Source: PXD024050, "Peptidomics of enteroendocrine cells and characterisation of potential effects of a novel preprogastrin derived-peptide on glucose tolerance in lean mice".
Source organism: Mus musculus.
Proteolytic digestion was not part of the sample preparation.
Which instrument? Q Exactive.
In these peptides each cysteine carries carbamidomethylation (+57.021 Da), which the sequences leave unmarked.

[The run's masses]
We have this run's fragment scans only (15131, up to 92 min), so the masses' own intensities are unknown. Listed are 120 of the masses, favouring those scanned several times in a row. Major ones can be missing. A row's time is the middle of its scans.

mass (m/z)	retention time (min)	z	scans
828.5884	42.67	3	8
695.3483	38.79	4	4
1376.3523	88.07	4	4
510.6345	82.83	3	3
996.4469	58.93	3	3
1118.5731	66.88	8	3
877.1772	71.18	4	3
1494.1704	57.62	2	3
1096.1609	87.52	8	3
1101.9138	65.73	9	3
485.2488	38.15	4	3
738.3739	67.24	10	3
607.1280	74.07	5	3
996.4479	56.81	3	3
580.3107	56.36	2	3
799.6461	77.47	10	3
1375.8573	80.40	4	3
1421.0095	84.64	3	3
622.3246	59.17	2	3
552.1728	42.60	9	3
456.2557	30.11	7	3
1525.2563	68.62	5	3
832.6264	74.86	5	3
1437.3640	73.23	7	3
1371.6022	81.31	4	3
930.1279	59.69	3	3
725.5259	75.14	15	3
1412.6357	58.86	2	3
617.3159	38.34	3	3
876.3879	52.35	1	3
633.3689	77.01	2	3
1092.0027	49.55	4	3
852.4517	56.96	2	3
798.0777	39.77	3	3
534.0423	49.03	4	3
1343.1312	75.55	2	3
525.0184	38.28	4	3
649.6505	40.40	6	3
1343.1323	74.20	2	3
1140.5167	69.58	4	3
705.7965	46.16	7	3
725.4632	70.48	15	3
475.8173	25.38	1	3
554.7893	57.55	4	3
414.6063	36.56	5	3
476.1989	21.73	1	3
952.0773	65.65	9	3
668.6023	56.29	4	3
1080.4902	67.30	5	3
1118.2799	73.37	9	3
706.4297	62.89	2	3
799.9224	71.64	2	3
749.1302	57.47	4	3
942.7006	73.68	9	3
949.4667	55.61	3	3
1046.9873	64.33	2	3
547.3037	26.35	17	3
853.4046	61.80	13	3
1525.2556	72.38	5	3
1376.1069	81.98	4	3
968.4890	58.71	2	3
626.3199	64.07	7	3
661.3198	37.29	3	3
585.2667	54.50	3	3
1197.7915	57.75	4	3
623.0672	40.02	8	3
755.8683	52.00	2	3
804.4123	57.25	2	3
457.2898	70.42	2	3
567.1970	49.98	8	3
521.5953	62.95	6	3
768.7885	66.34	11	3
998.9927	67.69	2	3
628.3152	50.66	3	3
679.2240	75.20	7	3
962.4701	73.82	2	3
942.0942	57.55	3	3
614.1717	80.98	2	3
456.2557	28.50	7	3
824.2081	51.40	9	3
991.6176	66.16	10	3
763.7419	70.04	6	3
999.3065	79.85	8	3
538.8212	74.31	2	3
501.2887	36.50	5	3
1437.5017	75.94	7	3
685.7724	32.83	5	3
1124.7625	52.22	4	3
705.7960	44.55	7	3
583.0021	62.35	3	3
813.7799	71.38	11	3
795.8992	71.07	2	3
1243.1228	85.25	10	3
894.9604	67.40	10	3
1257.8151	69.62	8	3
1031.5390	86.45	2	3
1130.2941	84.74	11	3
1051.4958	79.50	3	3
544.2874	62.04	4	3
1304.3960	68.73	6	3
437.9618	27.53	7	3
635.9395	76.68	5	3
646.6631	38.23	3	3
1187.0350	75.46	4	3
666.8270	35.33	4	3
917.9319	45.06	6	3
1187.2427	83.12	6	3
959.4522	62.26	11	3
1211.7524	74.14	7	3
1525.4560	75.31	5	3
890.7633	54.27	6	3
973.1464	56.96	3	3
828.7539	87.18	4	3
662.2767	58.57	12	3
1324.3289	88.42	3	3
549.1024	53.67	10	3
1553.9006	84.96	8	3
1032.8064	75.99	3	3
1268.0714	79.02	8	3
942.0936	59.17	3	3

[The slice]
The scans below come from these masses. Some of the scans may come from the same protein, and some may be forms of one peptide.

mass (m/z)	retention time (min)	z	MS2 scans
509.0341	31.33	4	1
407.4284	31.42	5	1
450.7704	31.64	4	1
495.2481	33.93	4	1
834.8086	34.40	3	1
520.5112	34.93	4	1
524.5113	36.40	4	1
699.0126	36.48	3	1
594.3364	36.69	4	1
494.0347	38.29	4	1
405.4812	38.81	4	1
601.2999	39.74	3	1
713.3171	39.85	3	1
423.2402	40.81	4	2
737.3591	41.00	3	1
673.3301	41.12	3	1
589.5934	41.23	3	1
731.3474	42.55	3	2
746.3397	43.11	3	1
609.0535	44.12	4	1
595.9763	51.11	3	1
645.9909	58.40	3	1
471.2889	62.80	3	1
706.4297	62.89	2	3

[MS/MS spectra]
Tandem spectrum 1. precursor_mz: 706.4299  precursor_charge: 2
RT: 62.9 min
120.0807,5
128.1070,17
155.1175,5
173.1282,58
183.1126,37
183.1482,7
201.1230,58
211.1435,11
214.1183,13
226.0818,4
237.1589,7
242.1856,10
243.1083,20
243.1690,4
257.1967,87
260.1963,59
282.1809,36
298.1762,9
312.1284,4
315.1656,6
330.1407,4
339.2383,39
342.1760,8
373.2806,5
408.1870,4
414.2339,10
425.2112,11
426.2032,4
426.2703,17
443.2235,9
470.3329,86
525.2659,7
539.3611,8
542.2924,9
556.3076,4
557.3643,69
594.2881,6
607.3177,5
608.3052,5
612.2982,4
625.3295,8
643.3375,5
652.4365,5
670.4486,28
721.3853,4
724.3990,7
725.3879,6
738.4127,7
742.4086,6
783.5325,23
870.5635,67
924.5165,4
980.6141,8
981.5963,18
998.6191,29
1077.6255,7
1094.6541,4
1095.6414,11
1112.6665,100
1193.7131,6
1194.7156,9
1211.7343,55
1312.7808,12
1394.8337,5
Rank 1: VTVNQSLLSPLKL [high, 99%]
Peaks accounted for: 173.1282 (a2), 183.1126 (b2-H2O), 183.1482 (internal PL-CO), 201.1230 (b2), 211.1435 (internal PL), 214.1183 (internal VN), 242.1856 (y2-H2O), 243.1083 (internal NQ), 243.1690 (y2-NH3), 260.1963 (y2), 282.1809 (b3-H2O), 298.1762 (internal LSP), 312.1284 (internal NQS-H2O), 315.1656 (internal TVN), 330.1407 (internal NQS), 339.2383 (internal PLK), 342.1760 (internal VNQ), 373.2806 (y3), 414.2339 (b4), 426.2703 (internal SPLK), 443.2235 (internal TVNQ), 470.3329 (y4), 525.2659 (b5-NH3), 542.2924 (b5), 557.3643 (y5), 612.2982 (b6-NH3), 652.4365 (y6-H2O), 670.4486 (y6), 724.3990 (b7-H2O), 725.3879 (b7-NH3), 742.4086 (b7), 783.5325 (y7), 870.5635 (y8), 924.5165 (b9-H2O), 980.6141 (y9-H2O), 981.5963 (y9-NH3), 998.6191 (y9), 1094.6541 (y10-H2O), 1095.6414 (y10-NH3), 1112.6665 (y10), 1193.7131 (y11-H2O), 1194.7156 (y11-NH3), 1211.7343 (y11), 1312.7808 (y12)

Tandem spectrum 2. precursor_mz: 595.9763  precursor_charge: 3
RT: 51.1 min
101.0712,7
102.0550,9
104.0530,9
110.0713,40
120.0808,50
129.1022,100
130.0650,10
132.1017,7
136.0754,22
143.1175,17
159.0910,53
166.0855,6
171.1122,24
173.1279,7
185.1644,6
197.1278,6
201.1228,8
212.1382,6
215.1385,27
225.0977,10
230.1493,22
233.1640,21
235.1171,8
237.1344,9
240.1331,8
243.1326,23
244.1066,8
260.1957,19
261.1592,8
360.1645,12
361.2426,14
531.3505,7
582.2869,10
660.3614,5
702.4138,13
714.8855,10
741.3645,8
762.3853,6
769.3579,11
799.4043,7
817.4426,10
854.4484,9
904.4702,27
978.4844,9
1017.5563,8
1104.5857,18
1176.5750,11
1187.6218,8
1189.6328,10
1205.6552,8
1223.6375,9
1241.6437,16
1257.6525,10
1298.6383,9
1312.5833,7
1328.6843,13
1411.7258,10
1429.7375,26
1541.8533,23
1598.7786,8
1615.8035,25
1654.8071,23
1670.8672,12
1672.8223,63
Rank 1: LGWTSHSISDGNGLTKL [high, 99%]
Peaks accounted for: 110.0713 (Imm-H), 132.1017 (y1), 143.1175 (a2), 159.0910 (Imm-W), 171.1122 (b2), 173.1279 (internal SI-CO), 197.1278 (internal LT-H2O), 201.1228 (internal SI), 212.1382 (internal TK-H2O), 215.1385 (internal LT), 225.0977 (internal SH), 230.1493 (internal TK), 244.1066 (internal GW), 260.1957 (y2), 361.2426 (y3), 531.3505 (y5), 702.4138 (y7), 741.3645 (a7), 769.3579 (b7), 799.4043 (y15-H2O^2+), 817.4426 (y8), 904.4702 (y9), 1017.5563 (y10), 1104.5857 (y11), 1223.6375 (y12-H2O), 1241.6437 (y12), 1312.5833 (b13), 1328.6843 (y13), 1411.7258 (y14-H2O), 1429.7375 (y14), 1598.7786 (y15-NH3), 1615.8035 (y15), 1654.8071 (b16), 1672.8223 (y16)

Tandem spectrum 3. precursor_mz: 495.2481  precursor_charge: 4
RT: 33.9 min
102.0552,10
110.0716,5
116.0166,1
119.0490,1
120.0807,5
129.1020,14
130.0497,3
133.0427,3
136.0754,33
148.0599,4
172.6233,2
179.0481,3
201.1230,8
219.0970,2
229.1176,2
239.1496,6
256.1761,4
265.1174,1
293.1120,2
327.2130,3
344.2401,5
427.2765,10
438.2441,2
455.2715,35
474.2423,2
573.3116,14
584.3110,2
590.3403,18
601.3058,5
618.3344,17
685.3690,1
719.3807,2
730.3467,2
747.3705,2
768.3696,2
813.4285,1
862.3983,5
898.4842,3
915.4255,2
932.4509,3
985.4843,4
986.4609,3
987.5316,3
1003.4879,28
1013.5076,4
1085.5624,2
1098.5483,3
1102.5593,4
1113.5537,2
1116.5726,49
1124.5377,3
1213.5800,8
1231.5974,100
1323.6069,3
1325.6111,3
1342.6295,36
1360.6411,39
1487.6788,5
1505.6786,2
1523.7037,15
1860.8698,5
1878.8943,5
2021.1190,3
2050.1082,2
Rank 1: VRAQYEDIANRSRAEAE [high, 99%]
Peaks accounted for: 102.0552 (Imm-E), 120.0807 (b2-NH3^2+), 130.0497 (y1-H2O), 136.0754 (Imm-Y), 148.0599 (y1), 201.1230 (internal DI-CO), 219.0970 (y2), 229.1176 (internal DI), 239.1496 (b2-NH3), 256.1761 (b2), 265.1174 (internal YE-CO), 293.1120 (internal YE), 327.2130 (b3), 427.2765 (a4), 438.2441 (b4-NH3), 455.2715 (b4), 590.3403 (a5), 601.3058 (b5-NH3), 618.3344 (b5), 719.3807 (a6), 730.3467 (b6-NH3), 747.3705 (b6), 862.3983 (b7), 915.4255 (y8-NH3), 932.4509 (y8), 985.4843 (y9-H2O), 986.4609 (y9-NH3), 1003.4879 (y9), 1116.5726 (y10), 1213.5800 (y11-H2O), 1231.5974 (y11), 1342.6295 (y12-H2O), 1360.6411 (y12), 1523.7037 (y13), 1878.8943 (y16)

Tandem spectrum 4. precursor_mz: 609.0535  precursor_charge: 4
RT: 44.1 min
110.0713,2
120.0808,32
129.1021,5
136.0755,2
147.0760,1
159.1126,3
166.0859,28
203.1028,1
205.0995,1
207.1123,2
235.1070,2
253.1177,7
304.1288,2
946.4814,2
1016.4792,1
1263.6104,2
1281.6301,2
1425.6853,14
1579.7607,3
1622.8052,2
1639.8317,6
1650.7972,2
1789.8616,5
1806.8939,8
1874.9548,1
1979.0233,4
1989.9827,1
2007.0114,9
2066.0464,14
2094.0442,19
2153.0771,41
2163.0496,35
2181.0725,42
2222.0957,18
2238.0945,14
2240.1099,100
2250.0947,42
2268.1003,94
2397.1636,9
Rank 1: SGPRAFSSRSFTSGPGARISSSSF [fairly high, 90%]
Peaks accounted for: 120.0808 (Imm-F), 166.0859 (y1), 235.1070 (y2-H2O), 253.1177 (y2), 946.4814 (b9), 1016.4792 (b10-NH3), 1263.6104 (b12-H2O), 1281.6301 (b12), 1425.6853 (b14), 1579.7607 (b16), 1622.8052 (a17), 1650.7972 (b17), 1789.8616 (b18-NH3), 1806.8939 (b18), 1979.0233 (a20), 1989.9827 (b20-NH3), 2007.0114 (b20), 2066.0464 (a21), 2094.0442 (b21), 2153.0771 (a22), 2163.0496 (b22-H2O), 2181.0725 (b22), 2240.1099 (a23), 2250.0947 (b23-H2O), 2268.1003 (b23)

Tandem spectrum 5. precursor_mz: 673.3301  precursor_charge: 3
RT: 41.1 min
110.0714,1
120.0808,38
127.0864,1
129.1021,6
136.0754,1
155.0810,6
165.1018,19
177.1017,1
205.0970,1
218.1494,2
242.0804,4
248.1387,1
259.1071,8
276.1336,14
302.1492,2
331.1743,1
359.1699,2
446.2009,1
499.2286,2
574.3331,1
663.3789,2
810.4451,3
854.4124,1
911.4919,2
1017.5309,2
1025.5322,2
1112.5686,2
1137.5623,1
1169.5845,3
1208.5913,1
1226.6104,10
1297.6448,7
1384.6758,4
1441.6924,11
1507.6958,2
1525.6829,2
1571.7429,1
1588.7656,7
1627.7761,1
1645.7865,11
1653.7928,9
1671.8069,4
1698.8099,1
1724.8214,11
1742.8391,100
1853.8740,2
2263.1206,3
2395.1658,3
Rank 1: FQPGFGSAGGSNTFSRTTKA [high, 99%]
Peaks accounted for: 120.0808 (Imm-F), 127.0864 (internal PG-CO), 155.0810 (internal PG), 177.1017 (internal GF-CO), 205.0970 (internal GF), 218.1494 (y2), 248.1387 (a2), 259.1071 (b2-NH3), 276.1336 (b2), 302.1492 (internal PGF), 359.1699 (internal PGFG), 446.2009 (internal PGFGS), 663.3789 (y6), 810.4451 (y7), 911.4919 (y8), 1025.5322 (y9), 1112.5686 (y10), 1169.5845 (y11), 1208.5913 (y12-H2O), 1226.6104 (y12), 1297.6448 (y13), 1384.6758 (y14), 1441.6924 (y15), 1571.7429 (y16-NH3), 1588.7656 (y16), 1627.7761 (y17-H2O), 1645.7865 (y17), 1724.8214 (y18-H2O), 1742.8391 (y18), 1853.8740 (y19-NH3)

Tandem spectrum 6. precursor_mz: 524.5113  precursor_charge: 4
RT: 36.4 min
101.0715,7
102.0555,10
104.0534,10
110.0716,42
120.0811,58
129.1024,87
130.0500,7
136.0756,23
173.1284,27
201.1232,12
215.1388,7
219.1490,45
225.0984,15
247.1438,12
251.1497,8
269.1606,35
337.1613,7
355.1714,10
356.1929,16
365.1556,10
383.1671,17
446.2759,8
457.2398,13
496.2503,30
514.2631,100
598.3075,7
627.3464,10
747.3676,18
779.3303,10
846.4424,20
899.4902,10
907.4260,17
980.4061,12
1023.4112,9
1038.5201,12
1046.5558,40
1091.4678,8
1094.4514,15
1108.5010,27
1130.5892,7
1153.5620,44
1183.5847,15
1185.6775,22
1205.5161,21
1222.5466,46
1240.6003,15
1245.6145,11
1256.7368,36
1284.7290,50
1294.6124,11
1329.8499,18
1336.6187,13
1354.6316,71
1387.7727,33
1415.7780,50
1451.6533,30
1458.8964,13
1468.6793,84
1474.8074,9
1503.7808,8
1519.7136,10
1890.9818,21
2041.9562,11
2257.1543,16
Rank 1: FVKAGSRYEDSNNLGTSHL [high, 99%]
Peaks accounted for: 102.0555 (Imm-E), 110.0716 (Imm-H), 120.0811 (Imm-F), 136.0756 (Imm-Y), 219.1490 (a2), 225.0984 (internal SH), 247.1438 (b2), 251.1497 (y2-H2O), 269.1606 (y2), 356.1929 (y3), 383.1671 (internal GTSH), 446.2759 (b4), 457.2398 (y4), 496.2503 (y5-H2O), 514.2631 (y5), 627.3464 (y6), 1153.5620 (b10), 1240.6003 (b11), 1336.6187 (b12-H2O), 1354.6316 (b12), 1451.6533 (b13-NH3), 1468.6793 (b13)

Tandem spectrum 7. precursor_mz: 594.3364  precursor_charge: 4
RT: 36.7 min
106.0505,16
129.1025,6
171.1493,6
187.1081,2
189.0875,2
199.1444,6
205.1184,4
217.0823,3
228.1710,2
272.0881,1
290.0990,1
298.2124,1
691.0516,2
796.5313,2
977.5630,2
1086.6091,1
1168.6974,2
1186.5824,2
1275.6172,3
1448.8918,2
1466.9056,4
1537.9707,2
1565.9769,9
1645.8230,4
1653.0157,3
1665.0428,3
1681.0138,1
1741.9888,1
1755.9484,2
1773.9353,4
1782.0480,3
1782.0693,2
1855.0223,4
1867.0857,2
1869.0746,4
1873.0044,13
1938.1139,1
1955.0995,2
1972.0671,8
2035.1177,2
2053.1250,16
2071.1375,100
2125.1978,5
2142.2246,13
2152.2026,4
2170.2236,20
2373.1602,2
Rank 1: VVVKKIETRDGKLVSESSDVVS [high, 99%]
Peaks accounted for: 106.0505 (y1), 171.1493 (a2), 187.1081 (y2-H2O), 189.0875 (internal SE-CO), 199.1444 (b2), 205.1184 (y2), 217.0823 (internal SE), 228.1710 (internal VK), 272.0881 (internal SSD-H2O), 290.0990 (internal SSD), 298.2124 (b3), 691.0516 (b19^3+), 796.5313 (b7), 1168.6974 (b10), 1448.8918 (b13-H2O), 1466.9056 (b13), 1537.9707 (a14), 1565.9769 (b14), 1653.0157 (b15), 1782.0480 (b16), 1869.0746 (b17), 1938.1139 (b18-H2O), 2053.1250 (b19-H2O), 2071.1375 (b19), 2142.2246 (a20), 2152.2026 (b20-H2O), 2170.2236 (b20)

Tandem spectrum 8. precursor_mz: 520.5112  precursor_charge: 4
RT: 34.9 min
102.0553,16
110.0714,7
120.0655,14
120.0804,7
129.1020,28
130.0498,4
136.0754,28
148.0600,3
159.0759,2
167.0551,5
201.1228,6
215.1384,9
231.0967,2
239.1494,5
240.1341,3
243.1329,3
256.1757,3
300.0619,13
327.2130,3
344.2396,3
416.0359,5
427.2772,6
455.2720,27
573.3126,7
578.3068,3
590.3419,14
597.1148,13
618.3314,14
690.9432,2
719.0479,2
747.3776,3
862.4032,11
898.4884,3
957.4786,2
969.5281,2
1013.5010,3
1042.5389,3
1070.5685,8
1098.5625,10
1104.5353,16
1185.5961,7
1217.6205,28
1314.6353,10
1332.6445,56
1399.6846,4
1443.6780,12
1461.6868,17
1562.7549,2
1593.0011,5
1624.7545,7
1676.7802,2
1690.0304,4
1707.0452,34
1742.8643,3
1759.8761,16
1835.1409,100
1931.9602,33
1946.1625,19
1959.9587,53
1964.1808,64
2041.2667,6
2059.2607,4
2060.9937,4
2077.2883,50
Against scan 3, the neutral mass is about 101.05 Da heavier. Recurring here: scan 3's b2, b3, b4, b5, b6 and b7. Moved by the same mass: that scan's y9 to 1104.5353 (y10 here), y10 to 1217.6205 (y11 here), y11 to 1332.6445 (y12 here), y12 to 1461.6868 (y13 here), y13 to 1624.7545 (y14 here).
Rank 1: VRAQYEDIANRSRAEAET [high, 99%]
Peaks accounted for: 102.0553 (y1-H2O), 120.0655 (y1), 120.0804 (b2-NH3^2+), 136.0754 (Imm-Y), 231.0967 (y2-H2O), 239.1494 (b2-NH3), 256.1757 (b2), 327.2130 (b3), 427.2772 (a4), 455.2720 (b4), 590.3419 (a5), 618.3314 (b5), 747.3776 (b6), 862.4032 (b7), 957.4786 (b8-H2O), 1104.5353 (y10), 1217.6205 (y11), 1314.6353 (y12-H2O), 1332.6445 (y12), 1443.6780 (y13-H2O), 1461.6868 (y13), 1624.7545 (y14), 1742.8643 (b15-NH3), 1759.8761 (b15), 1931.9602 (a17), 1959.9587 (b17)

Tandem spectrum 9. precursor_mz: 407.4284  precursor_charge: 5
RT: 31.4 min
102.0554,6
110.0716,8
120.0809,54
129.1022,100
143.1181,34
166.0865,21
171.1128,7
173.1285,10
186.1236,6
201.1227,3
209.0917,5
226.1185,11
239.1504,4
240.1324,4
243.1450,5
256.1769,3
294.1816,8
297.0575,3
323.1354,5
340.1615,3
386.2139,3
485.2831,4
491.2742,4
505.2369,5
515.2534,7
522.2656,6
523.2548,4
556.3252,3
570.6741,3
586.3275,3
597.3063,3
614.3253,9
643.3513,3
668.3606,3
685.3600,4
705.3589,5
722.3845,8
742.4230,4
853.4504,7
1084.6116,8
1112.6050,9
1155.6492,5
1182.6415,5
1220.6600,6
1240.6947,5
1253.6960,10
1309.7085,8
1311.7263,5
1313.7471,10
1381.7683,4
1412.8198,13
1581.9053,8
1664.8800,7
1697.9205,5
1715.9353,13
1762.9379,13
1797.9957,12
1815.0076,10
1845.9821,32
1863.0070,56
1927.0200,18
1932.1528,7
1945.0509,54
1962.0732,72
Rank 1: AVRTQEKEQIKSLNNKF [high, 99%]
Peaks accounted for: 102.0554 (Imm-E), 120.0809 (Imm-F), 143.1181 (a2), 166.0865 (y1), 171.1128 (b2), 173.1285 (internal SL-CO), 201.1227 (internal SL), 243.1450 (internal NK), 256.1769 (internal VR), 294.1816 (y2), 386.2139 (internal RTQ), 485.2831 (internal VRTQ), 505.2369 (y4-NH3), 515.2534 (internal RTQE), 522.2656 (y4), 556.3252 (b5), 685.3600 (b6), 705.3589 (y6-NH3), 722.3845 (y6), 1220.6600 (y10), 1311.7263 (b11), 1845.9821 (y15-NH3), 1863.0070 (y15), 1945.0509 (y16-NH3), 1962.0732 (y16)

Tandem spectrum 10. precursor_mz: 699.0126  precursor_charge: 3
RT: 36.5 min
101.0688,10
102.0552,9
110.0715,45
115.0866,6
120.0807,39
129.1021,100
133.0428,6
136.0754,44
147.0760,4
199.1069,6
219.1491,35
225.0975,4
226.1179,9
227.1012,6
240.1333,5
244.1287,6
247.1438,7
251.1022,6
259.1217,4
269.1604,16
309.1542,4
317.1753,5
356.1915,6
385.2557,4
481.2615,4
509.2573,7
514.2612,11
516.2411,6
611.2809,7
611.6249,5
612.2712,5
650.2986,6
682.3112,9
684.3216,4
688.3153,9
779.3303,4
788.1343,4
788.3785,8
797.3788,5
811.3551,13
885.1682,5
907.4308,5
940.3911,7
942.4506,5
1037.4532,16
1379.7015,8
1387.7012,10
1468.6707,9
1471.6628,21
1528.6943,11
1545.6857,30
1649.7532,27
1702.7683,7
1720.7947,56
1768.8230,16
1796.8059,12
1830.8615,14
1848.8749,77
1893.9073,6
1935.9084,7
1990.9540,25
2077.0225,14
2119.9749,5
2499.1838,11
The same neutral mass as scan 6, at another charge and at about the same time. Shared peaks include that scan's b2, b13, y2, y3 and y5.
Rank 1: FVKAGSRYEDSNNLGTSHL [fairly high, 90%]
Peaks accounted for: 102.0552 (Imm-E), 110.0715 (Imm-H), 120.0807 (Imm-F), 136.0754 (Imm-Y), 219.1491 (a2), 225.0975 (internal SH), 247.1438 (b2), 269.1604 (y2), 356.1915 (y3), 514.2612 (y5), 942.4506 (y9), 1468.6707 (b13), 1649.7532 (y15), 1702.7683 (y16-H2O), 1720.7947 (y16), 1830.8615 (y17-H2O), 1848.8749 (y17)

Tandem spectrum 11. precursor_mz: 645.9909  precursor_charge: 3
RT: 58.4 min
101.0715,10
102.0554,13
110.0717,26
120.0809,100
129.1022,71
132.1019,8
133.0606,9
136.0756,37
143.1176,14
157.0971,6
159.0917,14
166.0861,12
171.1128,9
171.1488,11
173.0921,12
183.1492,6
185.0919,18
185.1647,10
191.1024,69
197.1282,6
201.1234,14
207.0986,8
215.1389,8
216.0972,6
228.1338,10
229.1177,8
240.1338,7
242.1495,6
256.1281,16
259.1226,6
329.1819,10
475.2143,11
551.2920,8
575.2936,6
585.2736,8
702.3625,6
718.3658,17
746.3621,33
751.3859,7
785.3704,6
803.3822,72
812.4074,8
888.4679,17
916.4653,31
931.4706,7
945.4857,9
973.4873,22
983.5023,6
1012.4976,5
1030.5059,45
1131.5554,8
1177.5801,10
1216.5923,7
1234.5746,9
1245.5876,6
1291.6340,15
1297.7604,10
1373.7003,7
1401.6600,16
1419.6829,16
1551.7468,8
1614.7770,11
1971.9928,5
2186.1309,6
Rank 1: RGSMGTGVGLGGFGGAGVGGITA [fairly high, 90%]
Peaks accounted for: 120.0809 (Imm-F), 129.1022 (internal GV-CO), 143.1176 (internal GL-CO), 157.0971 (internal GV), 171.1128 (internal GL), 173.0921 (y2-H2O), 191.1024 (y2), 197.1282 (internal IT-H2O), 215.1389 (internal IT), 216.0972 (internal GTG), 228.1338 (internal GLG), 329.1819 (internal GGIT), 718.3658 (a8), 746.3621 (b8), 785.3704 (b9-H2O), 803.3822 (b9), 888.4679 (a10), 916.4653 (b10), 945.4857 (y12-H2O), 973.4873 (b11), 1012.4976 (b12-H2O), 1030.5059 (b12), 1177.5801 (b13), 1216.5923 (b14-H2O), 1291.6340 (b15), 1401.6600 (b17-H2O), 1419.6829 (b17), 1614.7770 (b20-H2O)

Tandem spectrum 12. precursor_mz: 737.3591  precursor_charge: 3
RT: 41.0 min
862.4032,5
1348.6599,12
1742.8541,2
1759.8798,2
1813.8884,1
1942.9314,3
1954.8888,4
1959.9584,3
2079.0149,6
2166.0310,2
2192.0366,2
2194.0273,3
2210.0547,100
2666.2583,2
Relative to scan 8, this peptide measures about 131.04 Da heavier. The peaks in common include scan 8's b7, b15 and b17. Shifted by that mass: that scan's y11 to 1348.6599 (y12 here).
Rank 1: VRAQYEDIANRSRAEAETM [low, 60%]
Peaks accounted for: 862.4032 (b7), 1348.6599 (y12), 1742.8541 (b15-NH3), 1759.8798 (b15), 1813.8884 (b16-NH3), 1942.9314 (b17-NH3), 1954.8888 (y17), 1959.9584 (b17), 2210.0547 (parent)

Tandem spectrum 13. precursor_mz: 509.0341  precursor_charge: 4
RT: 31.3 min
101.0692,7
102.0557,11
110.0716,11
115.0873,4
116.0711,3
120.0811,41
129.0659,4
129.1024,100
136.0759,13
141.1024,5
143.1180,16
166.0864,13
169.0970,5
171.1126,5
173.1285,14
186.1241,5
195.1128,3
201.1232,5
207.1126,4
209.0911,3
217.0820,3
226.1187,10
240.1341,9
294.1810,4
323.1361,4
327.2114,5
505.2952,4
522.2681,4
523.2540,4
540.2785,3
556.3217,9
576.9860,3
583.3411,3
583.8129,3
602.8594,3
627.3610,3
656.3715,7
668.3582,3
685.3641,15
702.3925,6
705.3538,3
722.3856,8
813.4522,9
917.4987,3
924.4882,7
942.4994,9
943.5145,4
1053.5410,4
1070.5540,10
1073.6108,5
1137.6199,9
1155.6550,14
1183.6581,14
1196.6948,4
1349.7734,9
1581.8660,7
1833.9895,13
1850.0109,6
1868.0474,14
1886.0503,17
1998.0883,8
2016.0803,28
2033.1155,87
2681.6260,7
Same neutral mass as scan 9, at another charge and at about the same time. Recurring here: scan 9's b2, b5, b6, y1, y2, y4 and y6.
Rank 1: AVRTQEKEQIKSLNNKF [high, 99%]
Peaks accounted for: 102.0557 (Imm-E), 120.0811 (Imm-F), 143.1180 (a2), 166.0864 (y1), 171.1126 (b2), 294.1810 (y2), 327.2114 (b3), 522.2681 (y4), 556.3217 (b5), 583.8129 (b10-NH3^2+), 656.3715 (b11^2+), 685.3641 (b6), 705.3538 (y6-NH3), 722.3856 (y6), 813.4522 (b7), 924.4882 (b8-H2O), 942.4994 (b8), 1053.5410 (b9-NH3), 1070.5540 (b9), 1073.6108 (y9-H2O), 1155.6550 (a10), 1183.6581 (b10), 1850.0109 (b16-H2O), 1868.0474 (b16), 2033.1155 (parent)

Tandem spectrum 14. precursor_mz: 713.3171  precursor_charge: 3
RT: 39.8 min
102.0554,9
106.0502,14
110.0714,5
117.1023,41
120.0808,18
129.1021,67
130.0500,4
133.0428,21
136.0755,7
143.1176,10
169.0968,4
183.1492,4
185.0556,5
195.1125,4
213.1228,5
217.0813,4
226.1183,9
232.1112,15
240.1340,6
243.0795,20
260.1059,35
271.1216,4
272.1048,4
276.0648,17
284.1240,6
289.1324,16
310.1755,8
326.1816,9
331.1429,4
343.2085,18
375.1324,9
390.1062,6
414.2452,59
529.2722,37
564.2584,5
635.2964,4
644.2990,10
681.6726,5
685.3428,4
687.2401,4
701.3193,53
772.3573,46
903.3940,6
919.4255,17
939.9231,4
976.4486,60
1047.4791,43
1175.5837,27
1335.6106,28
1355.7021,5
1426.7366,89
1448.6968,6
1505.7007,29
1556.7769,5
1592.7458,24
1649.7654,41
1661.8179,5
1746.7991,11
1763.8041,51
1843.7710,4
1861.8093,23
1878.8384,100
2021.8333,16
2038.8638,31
Rank 1: VCDNGSGLCKAGFAGDDAPRA [high, 99%]
Peaks accounted for: 120.0808 (Imm-F), 133.0428 (Imm-C(cam)), 169.0968 (internal AP), 232.1112 (a2), 260.1059 (b2), 276.0648 (internal CD), 284.1240 (internal DAP), 289.1324 (internal CK), 326.1816 (y3-NH3), 331.1429 (internal GLC), 343.2085 (y3), 375.1324 (b3), 390.1062 (internal CDN), 414.2452 (y4), 529.2722 (y5), 644.2990 (y6), 701.3193 (y7), 772.3573 (y8), 919.4255 (y9), 939.9231 (y19^2+), 976.4486 (y10), 1047.4791 (y11), 1175.5837 (y12), 1335.6106 (y13), 1448.6968 (y14), 1592.7458 (y16), 1649.7654 (y17), 1746.7991 (y18-NH3), 1763.8041 (y18), 1861.8093 (y19-NH3), 1878.8384 (y19), 2021.8333 (y20-NH3), 2038.8638 (y20)

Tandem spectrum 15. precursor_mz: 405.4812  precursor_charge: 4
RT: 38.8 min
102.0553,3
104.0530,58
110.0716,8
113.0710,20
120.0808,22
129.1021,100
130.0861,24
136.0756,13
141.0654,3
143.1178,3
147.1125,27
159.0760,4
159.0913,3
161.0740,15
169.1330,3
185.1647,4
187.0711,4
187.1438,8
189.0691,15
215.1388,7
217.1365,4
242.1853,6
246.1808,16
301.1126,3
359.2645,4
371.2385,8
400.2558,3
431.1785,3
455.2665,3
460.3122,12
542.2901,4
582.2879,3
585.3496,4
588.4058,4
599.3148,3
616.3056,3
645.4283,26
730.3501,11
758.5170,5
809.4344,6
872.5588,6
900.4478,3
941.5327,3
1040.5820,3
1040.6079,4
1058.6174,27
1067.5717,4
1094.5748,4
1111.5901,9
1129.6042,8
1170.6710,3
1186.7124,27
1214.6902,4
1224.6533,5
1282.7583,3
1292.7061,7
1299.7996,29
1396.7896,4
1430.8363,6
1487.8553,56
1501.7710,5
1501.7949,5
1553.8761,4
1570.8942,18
Rank 1: MGMLKGENLGKTIVK [high, 99%]
Peaks accounted for: 102.0553 (Imm-E), 104.0530 (Imm-M), 129.1021 (y1-H2O), 130.0861 (y1-NH3), 147.1125 (y1), 159.0760 (internal GE-CO), 161.0740 (a2), 187.0711 (internal GE), 187.1438 (internal TI-CO), 189.0691 (b2), 215.1388 (internal TI), 242.1853 (internal LK), 246.1808 (y2), 301.1126 (internal GEN), 359.2645 (y3), 400.2558 (internal LGKT), 460.3122 (y4), 585.3496 (y11-NH3^2+), 588.4058 (y5), 645.4283 (y6), 758.5170 (y7), 872.5588 (y8), 1040.6079 (y10-H2O), 1058.6174 (y10), 1186.7124 (y11), 1299.7996 (y12), 1430.8363 (y13), 1487.8553 (y14)

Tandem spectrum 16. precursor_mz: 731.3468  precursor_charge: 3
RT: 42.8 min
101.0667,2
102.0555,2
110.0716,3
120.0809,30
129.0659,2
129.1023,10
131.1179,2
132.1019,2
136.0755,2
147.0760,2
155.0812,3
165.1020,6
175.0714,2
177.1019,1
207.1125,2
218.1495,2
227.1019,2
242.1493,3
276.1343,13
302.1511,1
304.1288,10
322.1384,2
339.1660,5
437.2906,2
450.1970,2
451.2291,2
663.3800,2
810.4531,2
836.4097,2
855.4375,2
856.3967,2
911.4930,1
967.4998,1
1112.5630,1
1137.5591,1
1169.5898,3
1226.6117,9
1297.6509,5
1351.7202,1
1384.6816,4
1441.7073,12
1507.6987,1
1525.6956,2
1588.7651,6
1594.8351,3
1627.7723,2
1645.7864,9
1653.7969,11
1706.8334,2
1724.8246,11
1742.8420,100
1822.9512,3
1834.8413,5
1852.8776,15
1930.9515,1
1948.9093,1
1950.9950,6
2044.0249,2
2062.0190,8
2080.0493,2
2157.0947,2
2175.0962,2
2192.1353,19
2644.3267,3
Relative to scan 5, the neutral mass is about 174.05 Da heavier. Recurring here: scan 5's y11, y12, y13, y14, y15, y16, y17 and y18.
Rank 1: SSFQPGFGSAGGSNTFSRTTKA [fairly high, 90%]
Peaks accounted for: 101.0667 (y2-NH3^2+), 120.0809 (Imm-F), 129.0659 (internal AG), 147.0760 (a2), 155.0812 (internal PG), 175.0714 (b2), 218.1495 (y2), 276.1343 (internal FQ), 302.1511 (internal PGF), 304.1288 (b3-H2O), 322.1384 (b3), 450.1970 (b4), 663.3800 (y6), 810.4531 (y7), 911.4930 (y8), 1112.5630 (y10), 1169.5898 (y11), 1226.6117 (y12), 1297.6509 (y13), 1384.6816 (y14), 1441.7073 (y15), 1588.7651 (y16), 1627.7723 (y17-H2O), 1645.7864 (y17), 1724.8246 (y18-H2O), 1742.8420 (y18), 1852.8776 (y19-H2O)

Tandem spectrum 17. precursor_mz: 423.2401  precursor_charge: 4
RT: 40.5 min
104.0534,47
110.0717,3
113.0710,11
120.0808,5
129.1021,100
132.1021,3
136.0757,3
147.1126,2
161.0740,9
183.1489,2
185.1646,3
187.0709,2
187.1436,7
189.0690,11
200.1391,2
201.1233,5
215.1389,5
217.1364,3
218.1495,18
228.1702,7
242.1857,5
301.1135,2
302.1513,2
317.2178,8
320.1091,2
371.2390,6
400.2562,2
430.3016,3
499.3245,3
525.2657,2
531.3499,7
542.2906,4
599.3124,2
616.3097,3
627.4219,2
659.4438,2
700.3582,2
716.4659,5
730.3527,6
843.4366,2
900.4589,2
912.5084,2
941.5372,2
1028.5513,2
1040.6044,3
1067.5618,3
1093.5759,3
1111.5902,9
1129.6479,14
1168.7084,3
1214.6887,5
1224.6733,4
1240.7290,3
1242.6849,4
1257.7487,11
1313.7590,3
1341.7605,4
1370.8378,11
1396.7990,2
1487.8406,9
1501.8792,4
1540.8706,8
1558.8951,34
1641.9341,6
Against scan 15, this peptide measures about 71.04 Da heavier. The peaks in common include that scan's b2. Shifted by that mass: scan 15's y1 to 218.1495 (y2 here), y2 to 317.2178 (y3 here), y3 to 430.3016 (y4 here), y4 to 531.3499 (y5 here), y5 to 659.4438 (y6 here).
Rank 1: MGMLKGENLGKTIVKA [high, 99%]
Peaks accounted for: 104.0534 (Imm-M), 161.0740 (a2), 187.0709 (internal GE), 187.1436 (internal TI-CO), 189.0690 (b2), 200.1391 (y2-H2O), 201.1233 (y2-NH3), 215.1389 (internal TI), 218.1495 (y2), 228.1702 (internal VK), 242.1857 (internal LK), 301.1135 (internal GEN), 302.1513 (internal GML), 317.2178 (y3), 320.1091 (b3), 400.2562 (internal LGKT), 430.3016 (y4), 531.3499 (y5), 659.4438 (y6), 716.4659 (y7), 1129.6479 (y11), 1240.7290 (y12-NH3), 1257.7487 (y12), 1370.8378 (y13), 1501.8792 (y14), 1558.8951 (y15)

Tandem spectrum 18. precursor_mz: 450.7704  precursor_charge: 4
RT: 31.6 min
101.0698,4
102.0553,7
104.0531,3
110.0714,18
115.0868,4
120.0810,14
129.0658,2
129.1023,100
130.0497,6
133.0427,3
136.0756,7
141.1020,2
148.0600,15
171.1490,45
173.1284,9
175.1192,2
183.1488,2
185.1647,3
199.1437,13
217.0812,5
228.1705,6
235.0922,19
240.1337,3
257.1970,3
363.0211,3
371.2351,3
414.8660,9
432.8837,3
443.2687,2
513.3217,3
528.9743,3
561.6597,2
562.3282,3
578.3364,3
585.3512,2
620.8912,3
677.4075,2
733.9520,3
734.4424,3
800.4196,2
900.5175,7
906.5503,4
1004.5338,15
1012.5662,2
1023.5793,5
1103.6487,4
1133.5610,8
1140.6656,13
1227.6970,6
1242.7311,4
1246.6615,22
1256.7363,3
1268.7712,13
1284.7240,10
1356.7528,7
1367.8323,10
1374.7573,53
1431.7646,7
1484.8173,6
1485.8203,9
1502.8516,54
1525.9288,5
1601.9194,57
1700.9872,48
Rank 1: VVVKKIETRDGKLVSE [high, 99%]
Peaks accounted for: 102.0553 (Imm-E), 130.0497 (y1-H2O), 148.0600 (y1), 171.1490 (a2), 199.1437 (b2), 217.0812 (y2-H2O), 228.1705 (internal VK), 235.0922 (y2), 257.1970 (internal KK), 677.4075 (b12^2+), 733.9520 (b13^2+), 1004.5338 (y9), 1246.6615 (y11), 1356.7528 (y12-H2O), 1374.7573 (y12), 1485.8203 (y13-NH3), 1502.8516 (y13), 1601.9194 (y14), 1700.9872 (y15)

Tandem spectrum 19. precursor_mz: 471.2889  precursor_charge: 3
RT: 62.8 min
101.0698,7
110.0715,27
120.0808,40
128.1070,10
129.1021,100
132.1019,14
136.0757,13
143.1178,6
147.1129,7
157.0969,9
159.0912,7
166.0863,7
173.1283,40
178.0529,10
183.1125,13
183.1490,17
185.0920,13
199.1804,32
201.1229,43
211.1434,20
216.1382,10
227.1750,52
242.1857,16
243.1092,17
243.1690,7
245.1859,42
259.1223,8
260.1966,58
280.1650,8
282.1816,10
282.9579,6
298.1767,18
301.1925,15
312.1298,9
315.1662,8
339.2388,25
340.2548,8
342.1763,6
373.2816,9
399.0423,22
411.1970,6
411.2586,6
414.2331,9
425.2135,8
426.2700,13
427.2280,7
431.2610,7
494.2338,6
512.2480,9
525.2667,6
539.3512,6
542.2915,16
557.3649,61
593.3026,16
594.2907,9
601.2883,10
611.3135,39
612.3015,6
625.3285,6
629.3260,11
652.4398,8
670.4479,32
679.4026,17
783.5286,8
The same neutral mass as scan 1, at another charge and at about the same time. Shared peaks include that scan's b2, b4, b5, y2, y3, y5, y6 and y7.
Rank 1: VTVNQSLLSPLKL [high, 99%]
Peaks accounted for: 101.0698 (Imm-Q), 132.1019 (y1), 173.1283 (a2), 183.1125 (b2-H2O), 201.1229 (b2), 242.1857 (y2-H2O), 243.1690 (y2-NH3), 260.1966 (y2), 280.1650 (internal LSP-H2O), 282.1816 (b3-H2O), 298.1767 (internal LSP), 315.1662 (internal TVN), 339.2388 (internal PLK), 342.1763 (internal VNQ), 373.2816 (y3), 411.2586 (internal LLSP), 414.2331 (b4), 426.2700 (internal SPLK), 525.2667 (b5-NH3), 539.3512 (y5-H2O), 542.2915 (b5), 557.3649 (y5), 611.3135 (b6-H2O), 612.3015 (b6-NH3), 629.3260 (b6), 652.4398 (y6-H2O), 670.4479 (y6), 783.5286 (y7)

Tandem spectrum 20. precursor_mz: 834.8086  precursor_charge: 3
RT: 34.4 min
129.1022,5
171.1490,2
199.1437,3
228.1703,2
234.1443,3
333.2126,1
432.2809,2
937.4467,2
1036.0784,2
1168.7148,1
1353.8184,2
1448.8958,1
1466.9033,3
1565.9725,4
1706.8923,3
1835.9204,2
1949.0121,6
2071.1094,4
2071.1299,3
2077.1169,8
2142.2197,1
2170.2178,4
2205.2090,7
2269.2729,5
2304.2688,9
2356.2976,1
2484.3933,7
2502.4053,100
Compared with scan 7, this peptide measures about 128.09 Da heavier. Recurring here: that scan's b2, b10, b13, b14, b19 and b20. Shifted by that mass: scan 7's y1 to 234.1443 (y2 here), y2 to 333.2126 (y3 here).
Rank 1: VVVKKIETRDGKLVSESSDVVSK [high, 99%]
Peaks accounted for: 129.1022 (y1-H2O), 171.1490 (a2), 199.1437 (b2), 234.1443 (y2), 333.2126 (y3), 432.2809 (y4), 937.4467 (y9), 1036.0784 (b19^2+), 1168.7148 (b10), 1353.8184 (b12), 1448.8958 (b13-H2O), 1466.9033 (b13), 1565.9725 (b14), 1706.8923 (y16), 1835.9204 (y17), 1949.0121 (y18), 2071.1299 (b19), 2077.1169 (y19), 2142.2197 (a20), 2170.2178 (b20), 2205.2090 (y20), 2269.2729 (b21), 2304.2688 (y21), 2356.2976 (b22), 2502.4053 (parent)

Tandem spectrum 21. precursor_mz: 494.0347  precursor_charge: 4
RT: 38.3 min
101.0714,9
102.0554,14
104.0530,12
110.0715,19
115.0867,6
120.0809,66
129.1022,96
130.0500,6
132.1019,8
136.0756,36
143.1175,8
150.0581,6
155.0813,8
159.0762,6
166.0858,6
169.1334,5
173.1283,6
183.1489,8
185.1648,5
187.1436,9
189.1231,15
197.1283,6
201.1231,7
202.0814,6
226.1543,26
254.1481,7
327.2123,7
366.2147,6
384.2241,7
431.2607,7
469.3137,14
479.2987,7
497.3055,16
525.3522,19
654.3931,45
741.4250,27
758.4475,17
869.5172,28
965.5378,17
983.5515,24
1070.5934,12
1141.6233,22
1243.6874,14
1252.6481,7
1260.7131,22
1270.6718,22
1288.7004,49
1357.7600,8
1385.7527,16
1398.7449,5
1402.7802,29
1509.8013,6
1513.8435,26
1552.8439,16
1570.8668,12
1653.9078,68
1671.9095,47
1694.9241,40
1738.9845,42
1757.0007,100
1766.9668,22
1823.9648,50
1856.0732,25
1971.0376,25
Rank 1: VARVVESKNSAFPKGTIVA [high, 99%]
Peaks accounted for: 102.0554 (Imm-E), 120.0809 (Imm-F), 143.1175 (a2), 159.0762 (internal SA), 189.1231 (y2), 202.0814 (internal NS), 226.1543 (internal PK), 327.2123 (b3), 384.2241 (internal PKGT), 497.3055 (internal PKGTI), 525.3522 (b5), 654.3931 (b6), 741.4250 (b7), 869.5172 (b8), 983.5515 (b9), 1070.5934 (b10), 1141.6233 (b11), 1288.7004 (b12), 1357.7600 (a13), 1385.7527 (b13), 1513.8435 (b14), 1552.8439 (b15-H2O), 1570.8668 (b15), 1653.9078 (b16-H2O), 1671.9095 (b16)

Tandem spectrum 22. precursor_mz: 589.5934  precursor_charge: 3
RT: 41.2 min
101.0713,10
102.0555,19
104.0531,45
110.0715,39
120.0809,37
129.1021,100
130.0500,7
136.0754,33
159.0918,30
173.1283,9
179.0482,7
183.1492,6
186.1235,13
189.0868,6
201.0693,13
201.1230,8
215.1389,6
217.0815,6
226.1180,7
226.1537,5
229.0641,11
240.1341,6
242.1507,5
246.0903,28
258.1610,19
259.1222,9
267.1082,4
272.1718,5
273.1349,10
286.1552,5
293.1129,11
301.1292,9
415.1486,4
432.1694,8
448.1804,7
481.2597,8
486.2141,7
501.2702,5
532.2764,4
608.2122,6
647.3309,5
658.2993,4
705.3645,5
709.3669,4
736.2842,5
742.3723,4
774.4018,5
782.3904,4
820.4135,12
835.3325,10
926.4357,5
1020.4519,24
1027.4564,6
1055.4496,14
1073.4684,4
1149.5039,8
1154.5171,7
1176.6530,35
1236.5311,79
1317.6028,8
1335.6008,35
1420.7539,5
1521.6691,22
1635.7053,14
Rank 1: MNWVSEGKVQCHEY [high, 99%]
Peaks accounted for: 101.0713 (Imm-Q), 102.0555 (Imm-E), 104.0531 (Imm-M), 110.0715 (Imm-H), 136.0754 (Imm-Y), 159.0918 (Imm-W), 186.1235 (internal GK), 189.0868 (internal SE-CO), 217.0815 (internal SE), 229.0641 (b2-NH3), 246.0903 (b2), 258.1610 (internal WV-CO), 267.1082 (internal HE), 273.1349 (internal NW-CO), 286.1552 (internal WV), 293.1129 (y2-H2O), 301.1292 (internal NW), 415.1486 (b3-NH3), 432.1694 (b3), 448.1804 (y3), 608.2122 (y4), 736.2842 (y5), 835.3325 (y6), 1020.4519 (y8), 1149.5039 (y9), 1236.5311 (y10), 1317.6028 (y11-H2O), 1335.6008 (y11), 1521.6691 (y12), 1635.7053 (y13)

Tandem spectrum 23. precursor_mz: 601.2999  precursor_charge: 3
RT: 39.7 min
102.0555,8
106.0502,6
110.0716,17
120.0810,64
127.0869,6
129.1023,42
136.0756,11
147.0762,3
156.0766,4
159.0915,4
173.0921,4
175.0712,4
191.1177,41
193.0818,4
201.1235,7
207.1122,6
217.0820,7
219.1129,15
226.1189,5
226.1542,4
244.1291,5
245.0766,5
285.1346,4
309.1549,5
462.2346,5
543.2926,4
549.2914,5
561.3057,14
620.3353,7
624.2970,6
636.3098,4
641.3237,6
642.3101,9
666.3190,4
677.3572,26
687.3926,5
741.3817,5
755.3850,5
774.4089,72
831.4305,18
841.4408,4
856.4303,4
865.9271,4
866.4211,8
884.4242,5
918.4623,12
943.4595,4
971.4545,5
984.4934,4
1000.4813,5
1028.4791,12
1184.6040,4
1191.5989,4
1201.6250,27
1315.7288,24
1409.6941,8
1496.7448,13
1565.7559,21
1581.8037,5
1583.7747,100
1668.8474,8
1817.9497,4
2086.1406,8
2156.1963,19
Rank 1: AFSSRSFTSGPGARISSS [high, 99%]
Peaks accounted for: 106.0502 (y1), 120.0810 (Imm-F), 175.0712 (y2-H2O), 191.1177 (a2), 193.0818 (y2), 201.1235 (internal IS), 219.1129 (b2), 226.1189 (internal PGA), 620.3353 (y6), 636.3098 (b6), 677.3572 (y7), 774.4089 (y8), 831.4305 (y9), 856.4303 (a8), 865.9271 (y17^2+), 866.4211 (b8-H2O), 884.4242 (b8), 918.4623 (y10), 943.4595 (a9), 971.4545 (b9), 1000.4813 (a10), 1028.4791 (b10), 1409.6941 (b14), 1496.7448 (y15), 1565.7559 (y16-H2O), 1583.7747 (y16)

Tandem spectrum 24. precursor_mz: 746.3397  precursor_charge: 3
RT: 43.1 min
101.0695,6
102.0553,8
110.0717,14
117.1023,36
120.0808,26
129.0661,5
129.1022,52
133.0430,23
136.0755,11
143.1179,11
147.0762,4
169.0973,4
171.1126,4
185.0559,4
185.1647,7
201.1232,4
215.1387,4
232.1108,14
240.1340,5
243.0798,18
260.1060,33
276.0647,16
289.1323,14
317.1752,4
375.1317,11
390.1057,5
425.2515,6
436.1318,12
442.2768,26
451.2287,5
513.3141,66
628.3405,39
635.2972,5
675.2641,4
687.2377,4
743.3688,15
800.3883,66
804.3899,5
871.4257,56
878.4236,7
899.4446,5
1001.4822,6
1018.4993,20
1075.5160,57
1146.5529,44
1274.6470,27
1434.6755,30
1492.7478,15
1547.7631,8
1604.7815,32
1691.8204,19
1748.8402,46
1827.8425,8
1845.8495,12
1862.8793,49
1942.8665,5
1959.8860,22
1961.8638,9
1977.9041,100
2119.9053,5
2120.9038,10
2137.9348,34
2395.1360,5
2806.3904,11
Against scan 14, this peptide measures about 99.07 Da heavier. Recurring here: scan 14's b2 and b3. Shifted by that mass: scan 14's y3 to 442.2768 (y4 here), y4 to 513.3141 (y5 here), y5 to 628.3405 (y6 here), y6 to 743.3688 (y7 here), y7 to 800.3883 (y8 here).
Rank 1: VCDNGSGLCKAGFAGDDAPRAV [high, 99%]
Peaks accounted for: 101.0695 (internal AG-CO), 120.0808 (Imm-F), 129.0661 (internal AG), 133.0430 (Imm-C(cam)), 169.0973 (internal AP), 171.1126 (y2-H2O), 232.1108 (a2), 260.1060 (b2), 276.0647 (internal CD), 289.1323 (internal CK), 375.1317 (b3), 390.1057 (internal CDN), 425.2515 (y4-NH3), 442.2768 (y4), 513.3141 (y5), 628.3405 (y6), 743.3688 (y7), 800.3883 (y8), 871.4257 (y9), 1018.4993 (y10), 1075.5160 (y11), 1146.5529 (y12), 1274.6470 (y13), 1434.6755 (y14), 1547.7631 (y15), 1604.7815 (y16), 1691.8204 (y17), 1748.8402 (y18), 1845.8495 (y19-NH3), 1862.8793 (y19), 1959.8860 (y20-H2O), 1977.9041 (y20), 2120.9038 (y21-NH3), 2137.9348 (y21)

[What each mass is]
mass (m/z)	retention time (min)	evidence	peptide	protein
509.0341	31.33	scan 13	AVRTQEKEQIKSLNNKF	Krt8 (or a close relative)
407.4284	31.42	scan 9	AVRTQEKEQIKSLNNKF	Krt8 (or a close relative)
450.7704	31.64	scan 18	VVVKKIETRDGKLVSE	Krt8 (or a close relative)
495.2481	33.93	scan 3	VRAQYEDIANRSRAEAE	Krt8 (or a close relative)
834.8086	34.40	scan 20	VVVKKIETRDGKLVSESSDVVSK	Krt8 (or a close relative)
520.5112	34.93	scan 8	VRAQYEDIANRSRAEAET	Krt8 (or a close relative)
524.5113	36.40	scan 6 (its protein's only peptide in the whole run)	FVKAGSRYEDSNNLGTSHL	Uqcrc2 (rests on one peptide)
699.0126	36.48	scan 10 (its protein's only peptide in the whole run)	FVKAGSRYEDSNNLGTSHL	Uqcrc2 (rests on one peptide)
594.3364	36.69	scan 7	VVVKKIETRDGKLVSESSDVVS	Krt8 (or a close relative)
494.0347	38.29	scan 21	VARVVESKNSAFPKGTIVA	Ptgr1
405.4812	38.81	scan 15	MGMLKGENLGKTIVK	Ptgr1
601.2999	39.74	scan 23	AFSSRSFTSGPGARISSS	Krt8 (or a close relative)
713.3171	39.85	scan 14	VCDNGSGLCKAGFAGDDAPRA	Actg2 (or a close relative)
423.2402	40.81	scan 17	MGMLKGENLGKTIVKA	Ptgr1
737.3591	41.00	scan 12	VRAQYEDIANRSRAEAETM (uncertain)	Krt8 (or a close relative), if the peptide is right
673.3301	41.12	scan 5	FQPGFGSAGGSNTFSRTTKA	Krt8 (or a close relative)
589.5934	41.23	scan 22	MNWVSEGKVQCHEY	Ptgr1
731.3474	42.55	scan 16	SSFQPGFGSAGGSNTFSRTTKA	Krt8 (or a close relative)
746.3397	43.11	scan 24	VCDNGSGLCKAGFAGDDAPRAV	Actg2 (or a close relative)
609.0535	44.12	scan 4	SGPRAFSSRSFTSGPGARISSSSF	Krt8 (or a close relative)
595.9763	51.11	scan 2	LGWTSHSISDGNGLTKL	Ptgr1
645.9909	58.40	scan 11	RGSMGTGVGLGGFGGAGVGGITA	Krt8 (or a close relative)
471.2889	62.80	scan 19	VTVNQSLLSPLKL	Krt8 (or a close relative)
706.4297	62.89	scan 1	VTVNQSLLSPLKL	Krt8 (or a close relative)

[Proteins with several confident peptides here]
- Scans 1, 3, 4, 5, 7, 8, 9, 11, 13, 16, 18, 19, 20 and 23: 12 peptides of Keratin, type II cytoskeletal 8 (Krt8, P11679). These scans cover residues 15-38, 49-84, 92-108, 269-286 and 446-490 of its 490 residues. Scan 12 may belong here too.
- Scans 2, 15, 17, 21 and 22: 5 peptides of Prostaglandin reductase 1 (Ptgr1, Q91YR9). These scans cover residues 68-86, 89-105, 288-301 and 314-329 of its 329 residues.
- Scans 14 and 24: 2 peptides of Actin, gamma-enteric smooth muscle (Actg2, P63268). These scans cover residues 10-31 of its 376 residues. Each could also come from a close relative.